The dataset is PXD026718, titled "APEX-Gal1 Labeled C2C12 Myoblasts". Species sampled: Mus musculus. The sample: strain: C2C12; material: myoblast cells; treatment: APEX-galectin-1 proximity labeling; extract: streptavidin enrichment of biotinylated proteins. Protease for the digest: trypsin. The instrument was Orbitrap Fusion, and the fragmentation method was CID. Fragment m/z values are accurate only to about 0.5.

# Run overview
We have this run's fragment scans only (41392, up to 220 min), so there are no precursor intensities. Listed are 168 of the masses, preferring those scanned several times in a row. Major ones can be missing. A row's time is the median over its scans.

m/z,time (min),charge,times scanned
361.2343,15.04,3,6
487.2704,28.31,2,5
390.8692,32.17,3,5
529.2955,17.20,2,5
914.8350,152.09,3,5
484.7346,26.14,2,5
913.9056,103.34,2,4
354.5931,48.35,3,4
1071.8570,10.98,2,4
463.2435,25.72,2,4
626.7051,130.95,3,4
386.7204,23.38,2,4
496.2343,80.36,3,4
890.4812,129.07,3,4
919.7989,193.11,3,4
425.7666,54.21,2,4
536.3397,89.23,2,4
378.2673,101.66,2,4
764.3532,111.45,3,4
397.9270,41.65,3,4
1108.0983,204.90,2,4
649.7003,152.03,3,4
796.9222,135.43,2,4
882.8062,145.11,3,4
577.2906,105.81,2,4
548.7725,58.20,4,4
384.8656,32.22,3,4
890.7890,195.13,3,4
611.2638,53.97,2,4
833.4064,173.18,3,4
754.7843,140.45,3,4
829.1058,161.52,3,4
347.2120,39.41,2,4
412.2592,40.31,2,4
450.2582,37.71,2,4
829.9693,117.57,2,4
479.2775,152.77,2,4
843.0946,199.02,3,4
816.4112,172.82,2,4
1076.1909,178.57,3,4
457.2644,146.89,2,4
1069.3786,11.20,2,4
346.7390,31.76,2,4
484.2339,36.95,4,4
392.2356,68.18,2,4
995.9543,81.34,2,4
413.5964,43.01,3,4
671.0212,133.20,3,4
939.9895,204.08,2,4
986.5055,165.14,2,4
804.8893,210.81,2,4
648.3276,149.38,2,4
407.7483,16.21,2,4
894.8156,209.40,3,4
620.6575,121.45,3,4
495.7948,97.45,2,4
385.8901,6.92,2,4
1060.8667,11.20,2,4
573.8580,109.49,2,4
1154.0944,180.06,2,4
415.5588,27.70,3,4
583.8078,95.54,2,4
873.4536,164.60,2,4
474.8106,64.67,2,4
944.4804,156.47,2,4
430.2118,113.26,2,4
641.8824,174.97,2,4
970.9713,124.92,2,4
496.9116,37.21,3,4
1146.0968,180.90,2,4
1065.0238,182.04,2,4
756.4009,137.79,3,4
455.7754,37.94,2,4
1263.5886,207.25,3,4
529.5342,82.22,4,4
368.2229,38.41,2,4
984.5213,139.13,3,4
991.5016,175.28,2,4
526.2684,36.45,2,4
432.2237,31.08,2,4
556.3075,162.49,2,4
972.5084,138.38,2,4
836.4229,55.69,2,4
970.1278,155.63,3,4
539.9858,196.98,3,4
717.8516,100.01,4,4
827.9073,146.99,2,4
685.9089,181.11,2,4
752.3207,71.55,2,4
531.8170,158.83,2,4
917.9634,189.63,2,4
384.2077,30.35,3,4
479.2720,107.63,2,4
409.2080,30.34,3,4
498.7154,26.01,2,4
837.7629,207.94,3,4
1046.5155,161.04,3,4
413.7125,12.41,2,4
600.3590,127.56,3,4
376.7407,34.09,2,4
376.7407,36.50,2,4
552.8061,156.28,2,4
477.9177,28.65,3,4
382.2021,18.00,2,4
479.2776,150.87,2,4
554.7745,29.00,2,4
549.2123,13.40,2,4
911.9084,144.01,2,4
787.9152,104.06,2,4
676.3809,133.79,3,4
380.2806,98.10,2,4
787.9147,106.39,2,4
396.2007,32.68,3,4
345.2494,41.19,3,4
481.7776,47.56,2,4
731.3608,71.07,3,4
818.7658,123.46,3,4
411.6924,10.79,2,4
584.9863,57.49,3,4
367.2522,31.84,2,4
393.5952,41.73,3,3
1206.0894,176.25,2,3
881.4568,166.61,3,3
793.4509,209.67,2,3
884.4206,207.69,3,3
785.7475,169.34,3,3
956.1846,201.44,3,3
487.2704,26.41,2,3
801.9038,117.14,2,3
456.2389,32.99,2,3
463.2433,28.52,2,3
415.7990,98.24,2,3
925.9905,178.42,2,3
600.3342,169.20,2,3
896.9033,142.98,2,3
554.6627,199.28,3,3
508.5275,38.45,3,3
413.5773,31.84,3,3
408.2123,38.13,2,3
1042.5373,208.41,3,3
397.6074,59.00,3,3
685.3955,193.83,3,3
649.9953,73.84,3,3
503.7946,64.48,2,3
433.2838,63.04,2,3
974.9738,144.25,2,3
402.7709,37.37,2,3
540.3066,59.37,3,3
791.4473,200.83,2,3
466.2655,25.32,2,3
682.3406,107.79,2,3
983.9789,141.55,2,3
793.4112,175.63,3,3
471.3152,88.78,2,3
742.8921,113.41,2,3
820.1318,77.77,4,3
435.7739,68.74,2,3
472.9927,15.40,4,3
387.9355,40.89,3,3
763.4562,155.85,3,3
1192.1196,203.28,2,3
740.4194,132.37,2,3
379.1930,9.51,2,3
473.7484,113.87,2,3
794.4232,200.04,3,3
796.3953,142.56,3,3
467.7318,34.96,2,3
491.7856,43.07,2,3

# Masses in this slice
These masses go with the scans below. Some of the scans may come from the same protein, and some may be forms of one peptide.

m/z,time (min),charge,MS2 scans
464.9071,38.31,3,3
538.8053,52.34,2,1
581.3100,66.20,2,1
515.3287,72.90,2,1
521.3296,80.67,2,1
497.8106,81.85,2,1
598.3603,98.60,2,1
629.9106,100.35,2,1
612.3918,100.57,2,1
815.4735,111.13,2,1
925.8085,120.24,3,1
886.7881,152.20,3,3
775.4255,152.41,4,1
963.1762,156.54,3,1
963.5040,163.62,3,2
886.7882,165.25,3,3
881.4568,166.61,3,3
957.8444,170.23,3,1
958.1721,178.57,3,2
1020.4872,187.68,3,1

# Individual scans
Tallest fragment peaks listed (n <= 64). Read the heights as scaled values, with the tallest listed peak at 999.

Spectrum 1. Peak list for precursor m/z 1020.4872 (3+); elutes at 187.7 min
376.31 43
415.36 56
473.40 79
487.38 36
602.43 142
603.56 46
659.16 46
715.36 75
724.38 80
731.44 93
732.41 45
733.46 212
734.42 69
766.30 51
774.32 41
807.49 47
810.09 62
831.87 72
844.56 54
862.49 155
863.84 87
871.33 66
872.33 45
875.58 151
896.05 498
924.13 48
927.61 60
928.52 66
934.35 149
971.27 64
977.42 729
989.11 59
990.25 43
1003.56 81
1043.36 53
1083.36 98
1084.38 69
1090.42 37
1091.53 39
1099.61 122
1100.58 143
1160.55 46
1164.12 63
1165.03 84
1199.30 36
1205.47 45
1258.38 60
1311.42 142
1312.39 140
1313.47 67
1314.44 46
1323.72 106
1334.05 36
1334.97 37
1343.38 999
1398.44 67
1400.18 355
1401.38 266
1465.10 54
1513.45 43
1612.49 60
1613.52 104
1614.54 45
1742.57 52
Annotation:
ion	m/z
y3	376.31
y4	733.46
y5	862.49
y8	1205.47
y10²⁺	724.38
y15²⁺	989.11
y18²⁺	1160.55
b10	1083.36
b12	1311.42
b13	1398.44
b14	1513.45
b15	1612.49
b16²⁺	871.33
b20²⁺	1099.61
b21²⁺	1164.12
b23²⁺	1400.18
y4-H2O	715.36
y5-H2O	844.56
y4 M+1	734.42
b10 M+1	1084.38
b12 M+1	1312.39
Putative peptide: DGELPVEDDIDLSDVELDDLEK(+229.16)DEL (confident, 99%)
Source protein: Protein disulfide-isomerase A6 (Pdia6, Q922R8)

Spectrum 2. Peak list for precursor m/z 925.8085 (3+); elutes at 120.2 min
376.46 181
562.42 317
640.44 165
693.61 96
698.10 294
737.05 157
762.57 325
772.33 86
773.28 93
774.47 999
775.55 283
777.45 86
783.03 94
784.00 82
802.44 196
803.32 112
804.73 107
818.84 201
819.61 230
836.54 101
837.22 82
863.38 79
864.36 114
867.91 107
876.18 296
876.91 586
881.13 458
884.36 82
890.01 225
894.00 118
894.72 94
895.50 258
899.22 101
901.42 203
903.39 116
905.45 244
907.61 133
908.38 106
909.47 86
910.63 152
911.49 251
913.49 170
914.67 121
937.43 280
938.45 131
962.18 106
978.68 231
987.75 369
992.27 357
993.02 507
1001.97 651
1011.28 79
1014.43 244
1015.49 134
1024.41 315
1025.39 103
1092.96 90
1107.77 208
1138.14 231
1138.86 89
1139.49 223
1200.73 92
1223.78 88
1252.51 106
Annotation:
ion	m/z
y3	562.42
y5	774.47
y6	937.43
y7	1024.41
y8	1139.49
y9	1252.51
y13²⁺	881.13
y15²⁺	987.75
b5	802.44
b6	901.42
b7	1014.43
b9²⁺	640.44
b10²⁺	698.10
b11²⁺	762.57
b12²⁺	818.84
b13²⁺	876.91
b15²⁺	1001.97
b17²⁺	1107.77
b6-NH3	884.36
y5 M+1	775.55
b5 M+1	803.32
y6 M+1	938.45
b7 M+1	1015.49
y7 M+1	1025.39
Putative peptide: (+229.16)-ESQIDVLHQDELDSYPDSVK(+229.16) (confident, 99%)
Source protein: Nectin-3 (Nectin3, Q9JLB9)

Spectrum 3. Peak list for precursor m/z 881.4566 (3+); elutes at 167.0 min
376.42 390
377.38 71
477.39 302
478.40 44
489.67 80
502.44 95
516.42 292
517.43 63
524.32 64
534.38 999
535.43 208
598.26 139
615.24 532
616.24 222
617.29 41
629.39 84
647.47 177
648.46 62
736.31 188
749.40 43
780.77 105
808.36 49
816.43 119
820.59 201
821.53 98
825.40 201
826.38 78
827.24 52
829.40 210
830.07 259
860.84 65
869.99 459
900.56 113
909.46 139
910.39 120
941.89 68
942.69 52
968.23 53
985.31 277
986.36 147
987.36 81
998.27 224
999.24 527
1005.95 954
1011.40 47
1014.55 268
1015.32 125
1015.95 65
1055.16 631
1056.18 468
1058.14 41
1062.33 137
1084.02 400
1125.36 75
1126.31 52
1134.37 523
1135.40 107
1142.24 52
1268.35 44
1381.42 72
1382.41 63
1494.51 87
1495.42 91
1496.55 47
Annotation:
ion	m/z
y1	376.42
y2	477.39
y3	534.38
y4	647.47
y12²⁺	780.77
y13²⁺	829.40
y14²⁺	909.46
y16²⁺	1014.55
b5	615.24
b7	825.40
b8	985.31
b16²⁺	941.89
b18²⁺	1055.16
b19²⁺	1084.02
b20²⁺	1134.37
y3-H2O	516.42
y4-H2O	629.39
y13-H2O²⁺	820.59
y14-H2O²⁺	900.56
y17-H2O²⁺	1062.33
y18-H2O²⁺	1142.24
b5-NH3	598.26
b7-NH3	808.36
y1 M+1	377.38
y2 M+1	478.40
y3 M+1	535.43
b5 M+1	616.24
y4 M+1	648.46
b7 M+1	826.38
b8 M+1	986.36
Putative peptide: NNLC(+57.02)LPIC(+57.02)PPNIESMEILGTK(+229.16) (probable, 90%)
Source protein: Lymphocyte antigen 6A-2/6E-1 (Ly6a, P05533)

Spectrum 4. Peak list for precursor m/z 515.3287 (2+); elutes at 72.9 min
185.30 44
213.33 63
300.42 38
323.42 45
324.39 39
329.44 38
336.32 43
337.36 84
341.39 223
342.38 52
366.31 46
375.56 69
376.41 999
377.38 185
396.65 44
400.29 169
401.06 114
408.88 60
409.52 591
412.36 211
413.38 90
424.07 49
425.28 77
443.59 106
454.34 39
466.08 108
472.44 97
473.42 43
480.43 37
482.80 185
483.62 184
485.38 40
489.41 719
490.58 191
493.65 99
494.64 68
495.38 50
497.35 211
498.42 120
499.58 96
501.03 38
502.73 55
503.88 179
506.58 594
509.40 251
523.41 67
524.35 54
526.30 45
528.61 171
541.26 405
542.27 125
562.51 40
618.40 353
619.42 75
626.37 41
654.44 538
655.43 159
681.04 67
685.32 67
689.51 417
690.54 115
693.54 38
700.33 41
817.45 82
Annotation:
ion	m/z
y1	376.41
y2	489.41
y3	618.40
y4	689.51
y5	817.45
y5²⁺	409.52
y6²⁺	466.08
b2	213.33
b3	341.39
b4	412.36
b5	541.26
b6	654.44
y2-NH3	472.44
b5-H2O	523.41
a2	185.30
precursor-H2O²⁺	506.58
y1 M+1	377.38
y2 M+1	490.58
b5 M+1	542.27
y3 M+1	619.42
b6 M+1	655.43
y4 M+1	690.54
Putative peptide: VLQAELK(+229.16) (confident, 99%)
Source protein: Acetyl-CoA carboxylase 1 (Acaca, Q5SWU9)

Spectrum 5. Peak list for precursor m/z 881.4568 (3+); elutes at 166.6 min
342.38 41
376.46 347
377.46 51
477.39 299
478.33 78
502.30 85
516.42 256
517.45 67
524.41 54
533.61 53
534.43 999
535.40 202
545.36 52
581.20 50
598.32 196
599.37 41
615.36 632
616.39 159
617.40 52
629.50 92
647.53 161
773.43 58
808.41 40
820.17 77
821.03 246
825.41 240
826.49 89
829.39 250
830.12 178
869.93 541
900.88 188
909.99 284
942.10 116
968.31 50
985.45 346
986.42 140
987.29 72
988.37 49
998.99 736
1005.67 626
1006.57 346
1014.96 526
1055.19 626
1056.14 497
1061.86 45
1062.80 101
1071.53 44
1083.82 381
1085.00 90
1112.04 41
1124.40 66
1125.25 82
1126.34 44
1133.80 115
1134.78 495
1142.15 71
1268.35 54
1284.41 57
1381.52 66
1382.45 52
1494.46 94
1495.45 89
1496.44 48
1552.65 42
Same precursor as scan 3 and at about the same time. Recurring here: scan 3's b18²⁺, b19²⁺, y1, y2, y3, y4, y13²⁺ and y16²⁺.
Annotation:
ion	m/z
y1	376.46
y2	477.39
y3	534.43
y4	647.53
y13²⁺	829.39
y16²⁺	1014.96
b3	342.38
b4	502.30
b5	615.36
b7	825.41
b8	985.45
b16²⁺	942.10
b18²⁺	1055.19
b19²⁺	1083.82
y3-H2O	516.42
y4-H2O	629.50
y16-H2O²⁺	1005.67
y18-H2O²⁺	1142.15
b5-NH3	598.32
b7-NH3	808.41
b20-H2O²⁺	1125.25
y1 M+1	377.46
y2 M+1	478.33
y3 M+1	535.40
b5-NH3 M+1	599.37
b5 M+1	616.39
b7 M+1	826.49
b8 M+1	986.42
Putative peptide: NNLC(+57.02)LPIC(+57.02)PPNIESMEILGTK(+229.16) (probable, 90%)
Source protein: Lymphocyte antigen 6A-2/6E-1 (Ly6a, P05533)

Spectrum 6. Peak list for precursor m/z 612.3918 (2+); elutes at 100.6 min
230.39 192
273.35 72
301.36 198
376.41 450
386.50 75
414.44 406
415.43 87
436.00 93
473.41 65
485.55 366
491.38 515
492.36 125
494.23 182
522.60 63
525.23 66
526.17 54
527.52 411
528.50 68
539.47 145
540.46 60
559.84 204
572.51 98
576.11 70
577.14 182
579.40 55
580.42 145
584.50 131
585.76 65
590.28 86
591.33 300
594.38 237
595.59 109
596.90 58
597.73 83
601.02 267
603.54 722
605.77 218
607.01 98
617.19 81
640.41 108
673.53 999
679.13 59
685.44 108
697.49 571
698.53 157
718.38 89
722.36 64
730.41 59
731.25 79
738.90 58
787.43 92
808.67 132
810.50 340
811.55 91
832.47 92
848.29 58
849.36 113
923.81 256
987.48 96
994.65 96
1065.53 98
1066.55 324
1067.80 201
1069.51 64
Annotation:
ion	m/z
y1	376.41
y2	539.47
y3	640.41
y4	697.49
y5	810.50
y6	923.81
b1	301.36
b2	414.44
b3	527.52
b4	584.50
b5	685.44
a1	273.35
a2	386.50
precursor-H2O²⁺	603.54
b2 M+1	415.43
b3 M+1	528.50
y2 M+1	540.46
y4 M+1	698.53
y5 M+1	811.55
Putative peptide: (+229.16)-ALLGTYK(+229.16) (confident, 99%)
Source protein: Lipopolysaccharide-induced tumor necrosis factor-alpha factor homolog (Litaf, Q9JLJ0)

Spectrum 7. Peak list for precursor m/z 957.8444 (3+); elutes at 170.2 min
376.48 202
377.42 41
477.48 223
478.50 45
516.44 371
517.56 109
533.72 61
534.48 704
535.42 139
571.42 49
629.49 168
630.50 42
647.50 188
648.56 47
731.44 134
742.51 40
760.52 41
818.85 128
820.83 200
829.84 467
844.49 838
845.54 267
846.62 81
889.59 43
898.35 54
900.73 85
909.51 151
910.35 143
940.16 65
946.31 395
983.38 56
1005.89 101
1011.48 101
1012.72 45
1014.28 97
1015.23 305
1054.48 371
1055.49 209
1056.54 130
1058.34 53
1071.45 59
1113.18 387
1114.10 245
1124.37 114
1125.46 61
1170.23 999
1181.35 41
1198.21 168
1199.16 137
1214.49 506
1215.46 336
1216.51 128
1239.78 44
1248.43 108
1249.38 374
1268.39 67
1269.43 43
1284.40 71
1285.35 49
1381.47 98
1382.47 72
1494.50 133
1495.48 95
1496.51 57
Compared with scan 5, this peptide measures about 229.16 Da heavier. Shared peaks include that scan's y1, y2, y3, y4 and y13²⁺. Shifted by that mass: that scan's b3 to 571.42, b4 to 731.44, b5 to 844.49, b7 to 1054.48, b8 to 1214.49.
Annotation:
ion	m/z
y1	376.48
y2	477.48
y3	534.48
y4	647.50
y5	760.52
y6	889.59
y13²⁺	829.84
y14²⁺	909.51
y17²⁺	1071.45
b3	571.42
b4	731.44
b5	844.49
b7	1054.48
b8	1214.49
b12²⁺	818.85
b17²⁺	1113.18
b19²⁺	1198.21
y3-H2O	516.44
y4-H2O	629.49
y5-H2O	742.51
y14-H2O²⁺	900.73
b20-H2O²⁺	1239.78
y1 M+1	377.42
y2 M+1	478.50
y3-H2O M+1	517.56
y3 M+1	535.42
y4 M+1	648.56
b5 M+1	845.54
b7 M+1	1055.49
b8 M+1	1215.46
Putative peptide: (+229.16)-NNLC(+57.02)LPIC(+57.02)PPNIESMEILGTK(+229.16) (confident, 99%)
Source protein: Lymphocyte antigen 6A-2/6E-1 (Ly6a, P05533)

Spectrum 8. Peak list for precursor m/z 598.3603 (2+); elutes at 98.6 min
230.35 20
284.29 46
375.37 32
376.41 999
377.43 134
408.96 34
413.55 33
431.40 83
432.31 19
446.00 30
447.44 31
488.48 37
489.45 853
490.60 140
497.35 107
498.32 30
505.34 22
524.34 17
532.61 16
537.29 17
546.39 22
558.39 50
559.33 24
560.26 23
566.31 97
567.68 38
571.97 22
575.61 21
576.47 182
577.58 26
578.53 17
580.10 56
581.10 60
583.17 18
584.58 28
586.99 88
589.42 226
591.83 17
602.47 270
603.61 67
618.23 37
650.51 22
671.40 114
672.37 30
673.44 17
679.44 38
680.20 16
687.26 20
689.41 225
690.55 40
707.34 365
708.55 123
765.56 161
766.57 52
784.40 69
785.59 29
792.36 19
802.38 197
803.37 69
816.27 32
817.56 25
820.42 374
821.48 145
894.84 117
Annotation:
ion	m/z
y1	376.41
y2	489.45
y3	602.47
y4	765.56
y5	894.84
y6²⁺	497.35
b4	431.40
b6	707.34
b7	820.42
y3-H2O	584.58
b3-H2O	284.29
b5-H2O	576.47
b6-H2O	689.41
b7-H2O	802.38
a5	566.31
a6	679.44
precursor-H2O²⁺	589.42
y1 M+1	377.43
b4 M+1	432.31
y2 M+1	490.60
b5-H2O M+1	577.58
y3 M+1	603.61
b6-H2O M+1	690.55
y4 M+1	766.57
b7-H2O M+1	803.37
b7 M+1	821.48
Putative peptide: TTVEYLIK(+229.16) (confident, 99%)
Source protein: Acetyl-CoA carboxylase 1 (Acaca, Q5SWU9)

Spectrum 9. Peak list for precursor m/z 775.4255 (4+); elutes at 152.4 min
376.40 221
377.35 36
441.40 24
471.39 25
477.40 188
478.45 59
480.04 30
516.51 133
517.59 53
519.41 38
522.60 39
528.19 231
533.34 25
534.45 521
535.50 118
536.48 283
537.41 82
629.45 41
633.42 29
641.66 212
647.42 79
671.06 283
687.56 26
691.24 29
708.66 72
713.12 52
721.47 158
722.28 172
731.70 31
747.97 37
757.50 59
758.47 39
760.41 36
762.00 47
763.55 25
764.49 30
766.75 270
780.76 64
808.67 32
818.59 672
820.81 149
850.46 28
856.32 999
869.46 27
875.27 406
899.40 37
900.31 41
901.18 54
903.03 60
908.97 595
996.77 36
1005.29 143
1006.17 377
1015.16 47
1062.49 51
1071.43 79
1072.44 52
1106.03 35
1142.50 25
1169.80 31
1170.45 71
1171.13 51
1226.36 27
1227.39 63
Relative to scan 7, the neutral mass is about 227.16 Da heavier. Shared peaks include scan 7's y1, y2, y3 and y4.
Annotation:
ion	m/z
y1	376.40
y2	477.40
y3	534.45
y4	647.42
b7²⁺	536.48
b9²⁺	641.66
b10²⁺	721.47
b12²⁺	818.59
b13²⁺	875.27
b15²⁺	996.77
y3-H2O	516.51
y4-H2O	629.45
y13-H2O²⁺	820.81
y1 M+1	377.35
y2 M+1	478.45
y3-H2O M+1	517.59
y3 M+1	535.50
Putative peptide: VK(+229.16)NNLC(+57.02)LPIC(+57.02)PPNIESMEILGTK(+229.16) (confident, 99%)
Source protein: Lymphocyte antigen 6A-2/6E-1 (Ly6a, P05533)

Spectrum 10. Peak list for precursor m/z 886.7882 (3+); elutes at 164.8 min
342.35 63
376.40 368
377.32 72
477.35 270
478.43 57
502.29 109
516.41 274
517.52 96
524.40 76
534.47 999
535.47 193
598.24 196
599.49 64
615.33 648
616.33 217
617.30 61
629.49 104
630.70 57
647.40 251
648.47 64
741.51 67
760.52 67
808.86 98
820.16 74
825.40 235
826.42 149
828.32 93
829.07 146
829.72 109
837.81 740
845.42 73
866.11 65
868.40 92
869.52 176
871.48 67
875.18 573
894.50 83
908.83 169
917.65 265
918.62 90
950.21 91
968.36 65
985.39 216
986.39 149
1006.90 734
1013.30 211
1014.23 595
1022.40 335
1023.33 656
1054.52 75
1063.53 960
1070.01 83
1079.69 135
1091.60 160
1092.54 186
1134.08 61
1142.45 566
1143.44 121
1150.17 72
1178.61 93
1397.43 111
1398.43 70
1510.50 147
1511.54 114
Against scan 5, the neutral mass is about 15.99 Da heavier. Recurring here: scan 5's b3, b4, b5, b7, b8, y1, y2 and y3. Shifted by that mass, divided by the ion's charge: that scan's b16²⁺ to 950.21, b19²⁺ to 1091.60, y13²⁺ to 837.81.
Annotation:
ion	m/z
y1	376.40
y2	477.35
y3	534.47
y5	760.52
y13²⁺	837.81
y14²⁺	917.65
y16²⁺	1022.40
b3	342.35
b4	502.29
b5	615.33
b7	825.40
b8	985.39
b16²⁺	950.21
b17²⁺	1006.90
b19²⁺	1091.60
b20²⁺	1142.45
y3-H2O	516.41
y4-H2O	629.49
y6-H2O	871.48
y18-H2O²⁺	1150.17
b5-NH3	598.24
b8-NH3	968.36
y4 or b11²⁺	647.40
y1 M+1	377.32
y2 M+1	478.43
y3-H2O M+1	517.52
y3 M+1	535.47
b5 M+1	616.33
b7 M+1	826.42
b8 M+1	986.39
Putative peptide: NNLC(+57.02)LPIC(+57.02)PPNIESM(+15.99)EILGTK(+229.16) (likely, 75%); alternatively NNLC(+57.02)LPIC(+57.02)P(+15.99)PNIESMEILGTK(+229.16) (unlikely, 10%); alternatively NNLC(+57.02)LPIC(+57.02)PP(+15.99)NIESMEILGTK(+229.16) (unlikely, 10%)
Source protein: Lymphocyte antigen 6A-2/6E-1 (Ly6a, P05533)

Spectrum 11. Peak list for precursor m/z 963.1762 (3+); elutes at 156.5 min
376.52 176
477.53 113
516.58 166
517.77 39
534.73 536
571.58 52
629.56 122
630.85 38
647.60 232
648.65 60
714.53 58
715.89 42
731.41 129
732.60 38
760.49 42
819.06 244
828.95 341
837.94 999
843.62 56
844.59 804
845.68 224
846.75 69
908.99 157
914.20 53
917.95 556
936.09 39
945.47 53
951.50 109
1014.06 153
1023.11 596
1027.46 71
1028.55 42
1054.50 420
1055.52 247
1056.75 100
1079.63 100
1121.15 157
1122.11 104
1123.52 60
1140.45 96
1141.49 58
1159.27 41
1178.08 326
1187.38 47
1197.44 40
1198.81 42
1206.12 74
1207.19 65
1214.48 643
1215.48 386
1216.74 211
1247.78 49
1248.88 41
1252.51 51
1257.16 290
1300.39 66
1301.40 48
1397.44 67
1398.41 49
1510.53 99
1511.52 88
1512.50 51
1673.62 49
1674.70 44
Relative to scan 7, the neutral mass is about 16.00 Da heavier. Recurring here: scan 7's b5, b7, b8, y1, y2, y3, y4 and y5. Shifted by that mass, divided by the ion's charge: that scan's b17²⁺ to 1121.15, y13²⁺ to 837.94, y14²⁺ to 917.95.
Annotation:
ion	m/z
y1	376.52
y2	477.53
y3	534.73
y4	647.60
y5	760.49
y13²⁺	837.94
y14²⁺	917.95
y18²⁺	1159.27
b3	571.58
b4	731.41
b5	844.59
b7	1054.50
b8	1214.48
b17²⁺	1121.15
b18²⁺	1178.08
y3-H2O	516.58
y4-H2O	629.56
b4-NH3	714.53
b20-H2O²⁺	1247.78
y3-H2O M+1	517.77
y4 M+1	648.65
b4 M+1	732.60
b5 M+1	845.68
b7 M+1	1055.52
b8 M+1	1215.48
Putative peptide: (+229.16)-NNLC(+57.02)LPIC(+57.02)PPNIESM(+15.99)EILGTK(+229.16) (confident, 99%)
Source protein: Lymphocyte antigen 6A-2/6E-1 (Ly6a, P05533)

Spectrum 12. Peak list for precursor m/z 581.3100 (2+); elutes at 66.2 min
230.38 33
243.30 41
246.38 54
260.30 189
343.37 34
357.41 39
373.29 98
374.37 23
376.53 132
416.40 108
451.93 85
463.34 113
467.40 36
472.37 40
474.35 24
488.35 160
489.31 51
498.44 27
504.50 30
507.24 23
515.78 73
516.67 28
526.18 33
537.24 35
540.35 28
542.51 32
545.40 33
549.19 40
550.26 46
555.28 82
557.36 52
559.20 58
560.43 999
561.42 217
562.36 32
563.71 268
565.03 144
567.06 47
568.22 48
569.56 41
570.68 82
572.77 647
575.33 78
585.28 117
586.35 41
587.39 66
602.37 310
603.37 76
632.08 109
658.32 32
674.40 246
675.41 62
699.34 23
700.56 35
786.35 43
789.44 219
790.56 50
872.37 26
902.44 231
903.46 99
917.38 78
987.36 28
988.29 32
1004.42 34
Annotation:
ion	m/z
y1	376.53
y2	463.34
y3	560.43
y4	674.40
y5	789.44
y6	902.44
y6²⁺	451.93
b2	260.30
b3	373.29
b4	488.35
b5	602.37
b6	699.34
b7	786.35
y3-H2O	542.51
b2-NH3	243.30
b5-NH3	585.28
precursor-H2O²⁺	572.77
b3 M+1	374.37
b4 M+1	489.31
y3 M+1	561.42
b5-NH3 M+1	586.35
b5 M+1	603.37
y4 M+1	675.41
y5 M+1	790.56
y6 M+1	903.46
Putative peptide: MQLDNPSK(+229.16) (confident, 99%)
Source protein: Acetyl-CoA carboxylase 1 (Acaca, Q5SWU9)

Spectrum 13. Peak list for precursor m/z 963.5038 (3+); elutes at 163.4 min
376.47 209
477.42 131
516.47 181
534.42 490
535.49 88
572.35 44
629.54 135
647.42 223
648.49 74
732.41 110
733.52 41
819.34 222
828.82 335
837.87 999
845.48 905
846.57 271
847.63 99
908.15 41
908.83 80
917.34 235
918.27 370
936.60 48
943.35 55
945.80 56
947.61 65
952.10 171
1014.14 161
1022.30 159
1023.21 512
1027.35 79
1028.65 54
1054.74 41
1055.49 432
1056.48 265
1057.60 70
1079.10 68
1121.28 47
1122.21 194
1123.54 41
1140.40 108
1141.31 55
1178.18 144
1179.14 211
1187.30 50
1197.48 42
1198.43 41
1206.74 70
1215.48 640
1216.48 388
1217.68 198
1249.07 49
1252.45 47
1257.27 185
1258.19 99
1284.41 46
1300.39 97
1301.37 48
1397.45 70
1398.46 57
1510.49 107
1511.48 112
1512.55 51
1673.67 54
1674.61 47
Against scan 11, this peptide measures about 0.98 Da heavier. Shared peaks include scan 11's b18²⁺, y1, y2, y3, y4 and y13²⁺.
Annotation:
ion	m/z
y1	376.47
y2	477.42
y3	534.42
y4	647.42
y8	1123.54
y13²⁺	837.87
y14²⁺	917.34
y16²⁺	1022.30
y17²⁺	1079.10
b3	572.35
b4	732.41
b5	845.48
b7	1055.49
b12²⁺	819.34
b18²⁺	1178.18
b20²⁺	1257.27
y3-H2O	516.47
y4-H2O	629.54
b8 or y19²⁺	1215.48
y3 M+1	535.49
y4 M+1	648.49
b4 M+1	733.52
b5 M+1	846.57
b7 M+1	1056.48
Putative peptide: (+229.16)-NN(+0.98)LC(+57.02)LPIC(+57.02)PPNIESM(+15.99)EILGTK(+229.16) (possible, 55%); alternatively (+229.16)-N(+0.98)NLC(+57.02)LPIC(+57.02)PPNIESM(+15.99)EILGTK(+229.16) (possible, 40%)
Source protein: Lymphocyte antigen 6A-2/6E-1 (Ly6a, P05533)

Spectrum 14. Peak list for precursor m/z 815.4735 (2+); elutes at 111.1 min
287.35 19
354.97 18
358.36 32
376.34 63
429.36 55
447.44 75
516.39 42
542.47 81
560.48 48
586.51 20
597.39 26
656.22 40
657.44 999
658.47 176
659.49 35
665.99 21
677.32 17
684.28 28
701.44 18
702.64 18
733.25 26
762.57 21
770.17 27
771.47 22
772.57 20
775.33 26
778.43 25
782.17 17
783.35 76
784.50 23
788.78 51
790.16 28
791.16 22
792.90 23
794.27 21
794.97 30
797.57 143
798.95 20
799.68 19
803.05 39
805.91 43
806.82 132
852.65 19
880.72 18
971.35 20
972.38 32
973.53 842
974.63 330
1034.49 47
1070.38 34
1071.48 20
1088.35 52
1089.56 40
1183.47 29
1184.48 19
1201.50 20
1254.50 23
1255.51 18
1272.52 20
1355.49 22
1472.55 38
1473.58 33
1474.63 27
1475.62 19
Annotation:
ion	m/z
y1	376.34
y2	447.44
y3	560.48
y4	659.49
y7	973.53
b5	657.44
b4 or y3-H2O	542.47
precursor-H2O²⁺	806.82
b5 M+1	658.47
y7 M+1	974.63
Putative peptide: (+229.16)-GAALDPGC(+57.02)VIAK(+229.16) (confident, 99%)
Source protein: Acetyl-CoA carboxylase 1 (Acaca, Q5SWU9)

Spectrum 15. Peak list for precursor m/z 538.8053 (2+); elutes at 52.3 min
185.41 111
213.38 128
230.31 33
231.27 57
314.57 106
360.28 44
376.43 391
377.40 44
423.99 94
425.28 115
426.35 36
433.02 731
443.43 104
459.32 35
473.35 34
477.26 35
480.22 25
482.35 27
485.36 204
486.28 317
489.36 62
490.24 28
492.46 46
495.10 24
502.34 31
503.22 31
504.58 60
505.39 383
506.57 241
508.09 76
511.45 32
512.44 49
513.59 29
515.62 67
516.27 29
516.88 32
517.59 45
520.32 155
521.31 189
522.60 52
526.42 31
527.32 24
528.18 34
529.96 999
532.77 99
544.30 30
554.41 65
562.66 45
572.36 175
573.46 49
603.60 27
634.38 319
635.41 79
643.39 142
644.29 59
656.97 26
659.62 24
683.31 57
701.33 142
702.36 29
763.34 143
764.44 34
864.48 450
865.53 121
Annotation:
ion	m/z
y1	376.43
y2	505.39
y3	634.38
y4	763.34
y5	864.48
y5²⁺	433.02
b2	213.38
b4	443.43
b5	572.36
b6	701.33
y5-H2O²⁺	423.99
b4-H2O	425.28
b5-H2O	554.41
b6-H2O	683.31
a2	185.41
precursor-H2O²⁺	529.96
y1 M+1	377.40
b4-H2O M+1	426.35
b5 M+1	573.46
y3 M+1	635.41
b6 M+1	702.36
y4 M+1	764.44
y5 M+1	865.53
Putative peptide: VITEEEK(+229.16) (confident, 99%)
Source protein: Large ribosomal subunit protein eL13 (Rpl13, P47963) (or a close relative)

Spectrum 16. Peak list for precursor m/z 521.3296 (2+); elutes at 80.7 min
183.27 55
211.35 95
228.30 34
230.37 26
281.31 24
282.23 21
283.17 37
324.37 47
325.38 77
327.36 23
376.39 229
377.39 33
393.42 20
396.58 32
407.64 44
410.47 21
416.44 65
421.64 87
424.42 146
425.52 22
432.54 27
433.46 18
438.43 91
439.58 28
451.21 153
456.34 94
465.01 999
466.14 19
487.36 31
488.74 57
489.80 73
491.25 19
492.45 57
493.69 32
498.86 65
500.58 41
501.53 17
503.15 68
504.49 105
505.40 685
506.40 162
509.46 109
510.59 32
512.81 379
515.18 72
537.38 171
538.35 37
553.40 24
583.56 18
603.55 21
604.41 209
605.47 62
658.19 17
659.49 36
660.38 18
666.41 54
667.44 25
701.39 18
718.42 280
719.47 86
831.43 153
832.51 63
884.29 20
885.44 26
Annotation:
ion	m/z
y1	376.39
y2	505.40
y3	604.41
y4	718.42
y5	831.43
y6²⁺	465.01
b2	211.35
b3	324.37
b4	438.43
b5	537.38
b6	666.41
y2-H2O	487.36
a2	183.27
a5	509.46
precursor-H2O²⁺	512.81
y1 M+1	377.39
b4 M+1	439.58
y2 M+1	506.40
b5 M+1	538.35
y3 M+1	605.47
b6 M+1	667.44
y4 M+1	719.47
y5 M+1	832.51
Putative peptide: IPLNVEK(+229.16) (confident, 99%)
Source protein: Acetyl-CoA carboxylase 1 (Acaca, Q5SWU9)

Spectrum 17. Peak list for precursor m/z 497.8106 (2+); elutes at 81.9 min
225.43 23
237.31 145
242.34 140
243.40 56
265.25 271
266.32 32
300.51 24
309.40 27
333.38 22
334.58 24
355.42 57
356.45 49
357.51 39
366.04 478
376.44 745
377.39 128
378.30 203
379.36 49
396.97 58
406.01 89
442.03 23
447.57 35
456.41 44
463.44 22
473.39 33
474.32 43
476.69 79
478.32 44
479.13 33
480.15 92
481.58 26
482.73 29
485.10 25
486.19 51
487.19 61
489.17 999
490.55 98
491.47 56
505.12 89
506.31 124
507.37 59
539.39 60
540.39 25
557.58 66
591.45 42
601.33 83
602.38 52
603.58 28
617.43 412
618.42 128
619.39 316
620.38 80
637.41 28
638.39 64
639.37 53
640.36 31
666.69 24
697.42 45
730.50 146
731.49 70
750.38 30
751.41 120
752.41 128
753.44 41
Relative to scan 6, the neutral mass is about 229.16 Da lighter. The peaks in common include that scan's y1, y2 and y4. Moved by the same mass: that scan's b5 to 456.41.
Annotation:
ion	m/z
y1	376.44
y2	539.39
y4	697.42
y5²⁺	406.01
b5	456.41
b6	619.39
b6-H2O	601.33
precursor-H2O²⁺	489.17
y1 M+1	377.39
y2 M+1	540.39
b6 M+1	620.38
Putative peptide: ALLGTYK(+229.16) (probable, 95%)
Source protein: Lipopolysaccharide-induced tumor necrosis factor-alpha factor homolog (Litaf, Q9JLJ0)

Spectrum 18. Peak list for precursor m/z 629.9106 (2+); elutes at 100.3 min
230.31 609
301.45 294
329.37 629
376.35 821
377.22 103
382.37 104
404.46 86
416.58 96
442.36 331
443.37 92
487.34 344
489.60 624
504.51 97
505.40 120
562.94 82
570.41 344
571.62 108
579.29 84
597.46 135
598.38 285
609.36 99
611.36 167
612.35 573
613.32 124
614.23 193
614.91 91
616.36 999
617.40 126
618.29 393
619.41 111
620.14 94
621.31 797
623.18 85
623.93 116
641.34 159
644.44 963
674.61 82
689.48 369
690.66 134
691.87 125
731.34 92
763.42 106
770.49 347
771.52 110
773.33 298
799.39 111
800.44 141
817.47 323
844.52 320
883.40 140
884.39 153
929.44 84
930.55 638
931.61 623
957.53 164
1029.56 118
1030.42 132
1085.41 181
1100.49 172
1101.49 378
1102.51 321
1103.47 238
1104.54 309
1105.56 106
Against scan 4, this peptide measures about 229.16 Da heavier. The peaks in common include that scan's y1, y2, y3, y4 and y5. Moved by the same mass: scan 4's b2 to 442.36, b3 to 570.41, b4 to 641.34, b5 to 770.49, b6 to 883.40.
Annotation:
ion	m/z
y1	376.35
y2	489.60
y3	618.29
y4	689.48
y5	817.47
y6	930.55
b1	329.37
b2	442.36
b3	570.41
b4	641.34
b5	770.49
b6	883.40
precursor-H2O²⁺	621.31
y1 M+1	377.22
b2 M+1	443.37
y3 M+1	619.41
y4 M+1	690.66
b5 M+1	771.52
Putative peptide: (+229.16)-VLQAELK(+229.16) (confident, 99%)
Source protein: Acetyl-CoA carboxylase 1 (Acaca, Q5SWU9)

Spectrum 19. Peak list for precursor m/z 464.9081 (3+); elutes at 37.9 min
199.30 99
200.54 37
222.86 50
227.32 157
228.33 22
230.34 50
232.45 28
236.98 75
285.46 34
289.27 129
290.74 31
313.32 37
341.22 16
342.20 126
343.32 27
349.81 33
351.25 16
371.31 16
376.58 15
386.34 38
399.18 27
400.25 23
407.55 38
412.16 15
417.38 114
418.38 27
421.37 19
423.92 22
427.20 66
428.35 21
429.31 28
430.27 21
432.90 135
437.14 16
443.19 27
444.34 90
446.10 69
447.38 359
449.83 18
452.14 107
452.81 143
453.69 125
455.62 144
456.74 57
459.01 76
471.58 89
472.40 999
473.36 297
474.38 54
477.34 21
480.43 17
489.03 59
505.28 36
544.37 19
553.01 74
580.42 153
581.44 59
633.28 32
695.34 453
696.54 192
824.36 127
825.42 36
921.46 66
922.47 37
Annotation:
ion	m/z
y3	289.27
y4	417.38
y5	580.42
y5²⁺	290.74
y6	695.34
y7	824.36
y8	921.46
b2	472.40
b6²⁺	489.03
b7²⁺	553.01
a2	444.34
y4 M+1	418.38
b2 M+1	473.36
y6 M+1	696.54
y7 M+1	825.42
y8 M+1	922.47
Putative peptide: NK(+229.16)PEDYQGGR (confident, 99%)
Source protein: Protein disulfide-isomerase A6 (Pdia6, Q922R8)

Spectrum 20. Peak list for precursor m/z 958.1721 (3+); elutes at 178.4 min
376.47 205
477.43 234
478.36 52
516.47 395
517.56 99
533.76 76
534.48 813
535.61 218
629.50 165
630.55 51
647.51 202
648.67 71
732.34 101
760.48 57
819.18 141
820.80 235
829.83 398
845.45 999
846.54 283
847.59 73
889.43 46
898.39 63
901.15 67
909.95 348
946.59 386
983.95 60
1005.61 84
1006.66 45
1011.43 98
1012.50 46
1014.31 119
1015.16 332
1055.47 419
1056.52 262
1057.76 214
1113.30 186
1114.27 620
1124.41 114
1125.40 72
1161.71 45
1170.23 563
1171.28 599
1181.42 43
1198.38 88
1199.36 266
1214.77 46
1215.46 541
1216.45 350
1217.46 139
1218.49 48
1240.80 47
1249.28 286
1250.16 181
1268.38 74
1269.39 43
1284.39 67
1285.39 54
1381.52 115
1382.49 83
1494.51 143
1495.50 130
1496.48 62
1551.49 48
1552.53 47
Relative to scan 7, this peptide measures about 0.98 Da heavier. The peaks in common include that scan's y1, y2, y3, y4, y5, y6, y13²⁺ and y14²⁺.
Annotation:
ion	m/z
y1	376.47
y2	477.43
y3	534.48
y4	647.51
y5	760.48
y6	889.43
y13²⁺	829.83
y14²⁺	909.95
b4	732.34
b5	845.45
b7	1055.47
b8	1215.46
b12²⁺	819.18
b18²⁺	1170.23
b20²⁺	1249.28
y4-H2O	629.50
y13-H2O²⁺	820.80
y16-H2O²⁺	1005.61
y2 M+1	478.36
y3 M+1	535.61
y4 M+1	648.67
b5 M+1	846.54
b7 M+1	1056.52
b8 M+1	1216.45
Putative peptide: (+229.16)-N(+0.98)NLC(+57.02)LPIC(+57.02)PPNIESMEILGTK(+229.16) (likely, 65%); alternatively (+229.16)-NN(+0.98)LC(+57.02)LPIC(+57.02)PPNIESMEILGTK(+229.16) (unlikely, 30%)
Source protein: Lymphocyte antigen 6A-2/6E-1 (Ly6a, P05533)

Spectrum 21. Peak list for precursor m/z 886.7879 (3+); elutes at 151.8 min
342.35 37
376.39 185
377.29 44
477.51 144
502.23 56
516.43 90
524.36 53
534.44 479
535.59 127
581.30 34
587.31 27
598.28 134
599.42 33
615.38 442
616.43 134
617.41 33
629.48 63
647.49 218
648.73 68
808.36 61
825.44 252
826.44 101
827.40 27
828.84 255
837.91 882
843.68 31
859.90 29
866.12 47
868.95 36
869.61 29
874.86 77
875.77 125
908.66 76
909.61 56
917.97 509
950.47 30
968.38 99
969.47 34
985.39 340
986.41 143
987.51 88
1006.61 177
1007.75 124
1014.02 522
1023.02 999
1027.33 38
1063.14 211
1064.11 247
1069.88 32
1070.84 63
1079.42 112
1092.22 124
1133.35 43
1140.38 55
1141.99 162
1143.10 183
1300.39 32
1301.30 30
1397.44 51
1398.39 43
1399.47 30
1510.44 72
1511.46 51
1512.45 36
Relative to scan 11, the neutral mass is about 229.16 Da lighter. Recurring here: scan 11's y1, y2, y3, y4, y13²⁺ and y14²⁺. Shifted by that mass: that scan's b3 to 342.35, b4 to 502.23, b5 to 615.38, b7 to 825.44, b8 to 985.39.
Annotation:
ion	m/z
y1	376.39
y2	477.51
y3	534.44
y4	647.49
y13²⁺	837.91
y14²⁺	917.97
y16²⁺	1023.02
y17²⁺	1079.42
b3	342.35
b4	502.23
b5	615.38
b7	825.44
b8	985.39
b17²⁺	1006.61
b18²⁺	1063.14
b20²⁺	1141.99
y3-H2O	516.43
y4-H2O	629.48
y14-H2O²⁺	908.66
b5-NH3	598.28
y1 M+1	377.29
y3 M+1	535.59
b5-NH3 M+1	599.42
b5 M+1	616.43
b7 M+1	826.44
b8 M+1	986.41
Putative peptide: NNLC(+57.02)LPIC(+57.02)PPNIESM(+15.99)EILGTK(+229.16) (probable, 85%)
Source protein: Lymphocyte antigen 6A-2/6E-1 (Ly6a, P05533)

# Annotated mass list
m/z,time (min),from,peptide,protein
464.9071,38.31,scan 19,NK(+229.16)PEDYQGGR,Pdia6
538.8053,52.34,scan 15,VITEEEK(+229.16),Rpl13 (or a close relative)
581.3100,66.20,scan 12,MQLDNPSK(+229.16),Acaca
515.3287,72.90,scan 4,VLQAELK(+229.16),Acaca
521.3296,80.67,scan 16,IPLNVEK(+229.16),Acaca
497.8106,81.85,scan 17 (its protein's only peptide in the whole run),ALLGTYK(+229.16),Litaf (rests on one peptide)
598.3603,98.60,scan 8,TTVEYLIK(+229.16),Acaca
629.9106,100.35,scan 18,(+229.16)-VLQAELK(+229.16),Acaca
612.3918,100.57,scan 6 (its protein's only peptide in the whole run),(+229.16)-ALLGTYK(+229.16),Litaf (rests on one peptide)
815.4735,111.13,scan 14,(+229.16)-GAALDPGC(+57.02)VIAK(+229.16),Acaca
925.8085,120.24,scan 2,(+229.16)-ESQIDVLHQDELDSYPDSVK(+229.16),Nectin3
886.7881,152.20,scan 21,NNLC(+57.02)LPIC(+57.02)PPNIESM(+15.99)EILGTK(+229.16),Ly6a
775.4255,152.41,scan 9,VK(+229.16)NNLC(+57.02)LPIC(+57.02)PPNIESMEILGTK(+229.16),Ly6a
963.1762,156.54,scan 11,(+229.16)-NNLC(+57.02)LPIC(+57.02)PPNIESM(+15.99)EILGTK(+229.16),Ly6a
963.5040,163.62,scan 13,(+229.16)-NN(+0.98)LC(+57.02)LPIC(+57.02)PPNIESM(+15.99)EILGTK(+229.16) (site uncertain),Ly6a
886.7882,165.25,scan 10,NNLC(+57.02)LPIC(+57.02)PPNIESM(+15.99)EILGTK(+229.16) (site uncertain),Ly6a
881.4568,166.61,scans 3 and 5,NNLC(+57.02)LPIC(+57.02)PPNIESMEILGTK(+229.16),Ly6a
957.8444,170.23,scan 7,(+229.16)-NNLC(+57.02)LPIC(+57.02)PPNIESMEILGTK(+229.16),Ly6a
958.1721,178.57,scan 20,(+229.16)-N(+0.98)NLC(+57.02)LPIC(+57.02)PPNIESMEILGTK(+229.16) (site uncertain),Ly6a
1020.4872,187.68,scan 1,DGELPVEDDIDLSDVELDDLEK(+229.16)DEL,Pdia6

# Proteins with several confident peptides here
- Scans 1 and 19: 2 peptides of Protein disulfide-isomerase A6 (Pdia6, Q922R8). These scans cover residues 109-118 and 416-440 of its 440 residues.
- Scans 3, 5, 7, 9, 10, 11, 13, 20 and 21: 2 peptides of Lymphocyte antigen 6A-2/6E-1 (Ly6a, P05533). These scans cover residues 69-91 of its 134 residues.
- Scans 4, 8, 12, 14, 16 and 18: 5 peptides of Acetyl-CoA carboxylase 1 (Acaca, Q5SWU9). These scans cover residues 588-595, 805-824, 909-915 and 1507-1513 of its 2345 residues.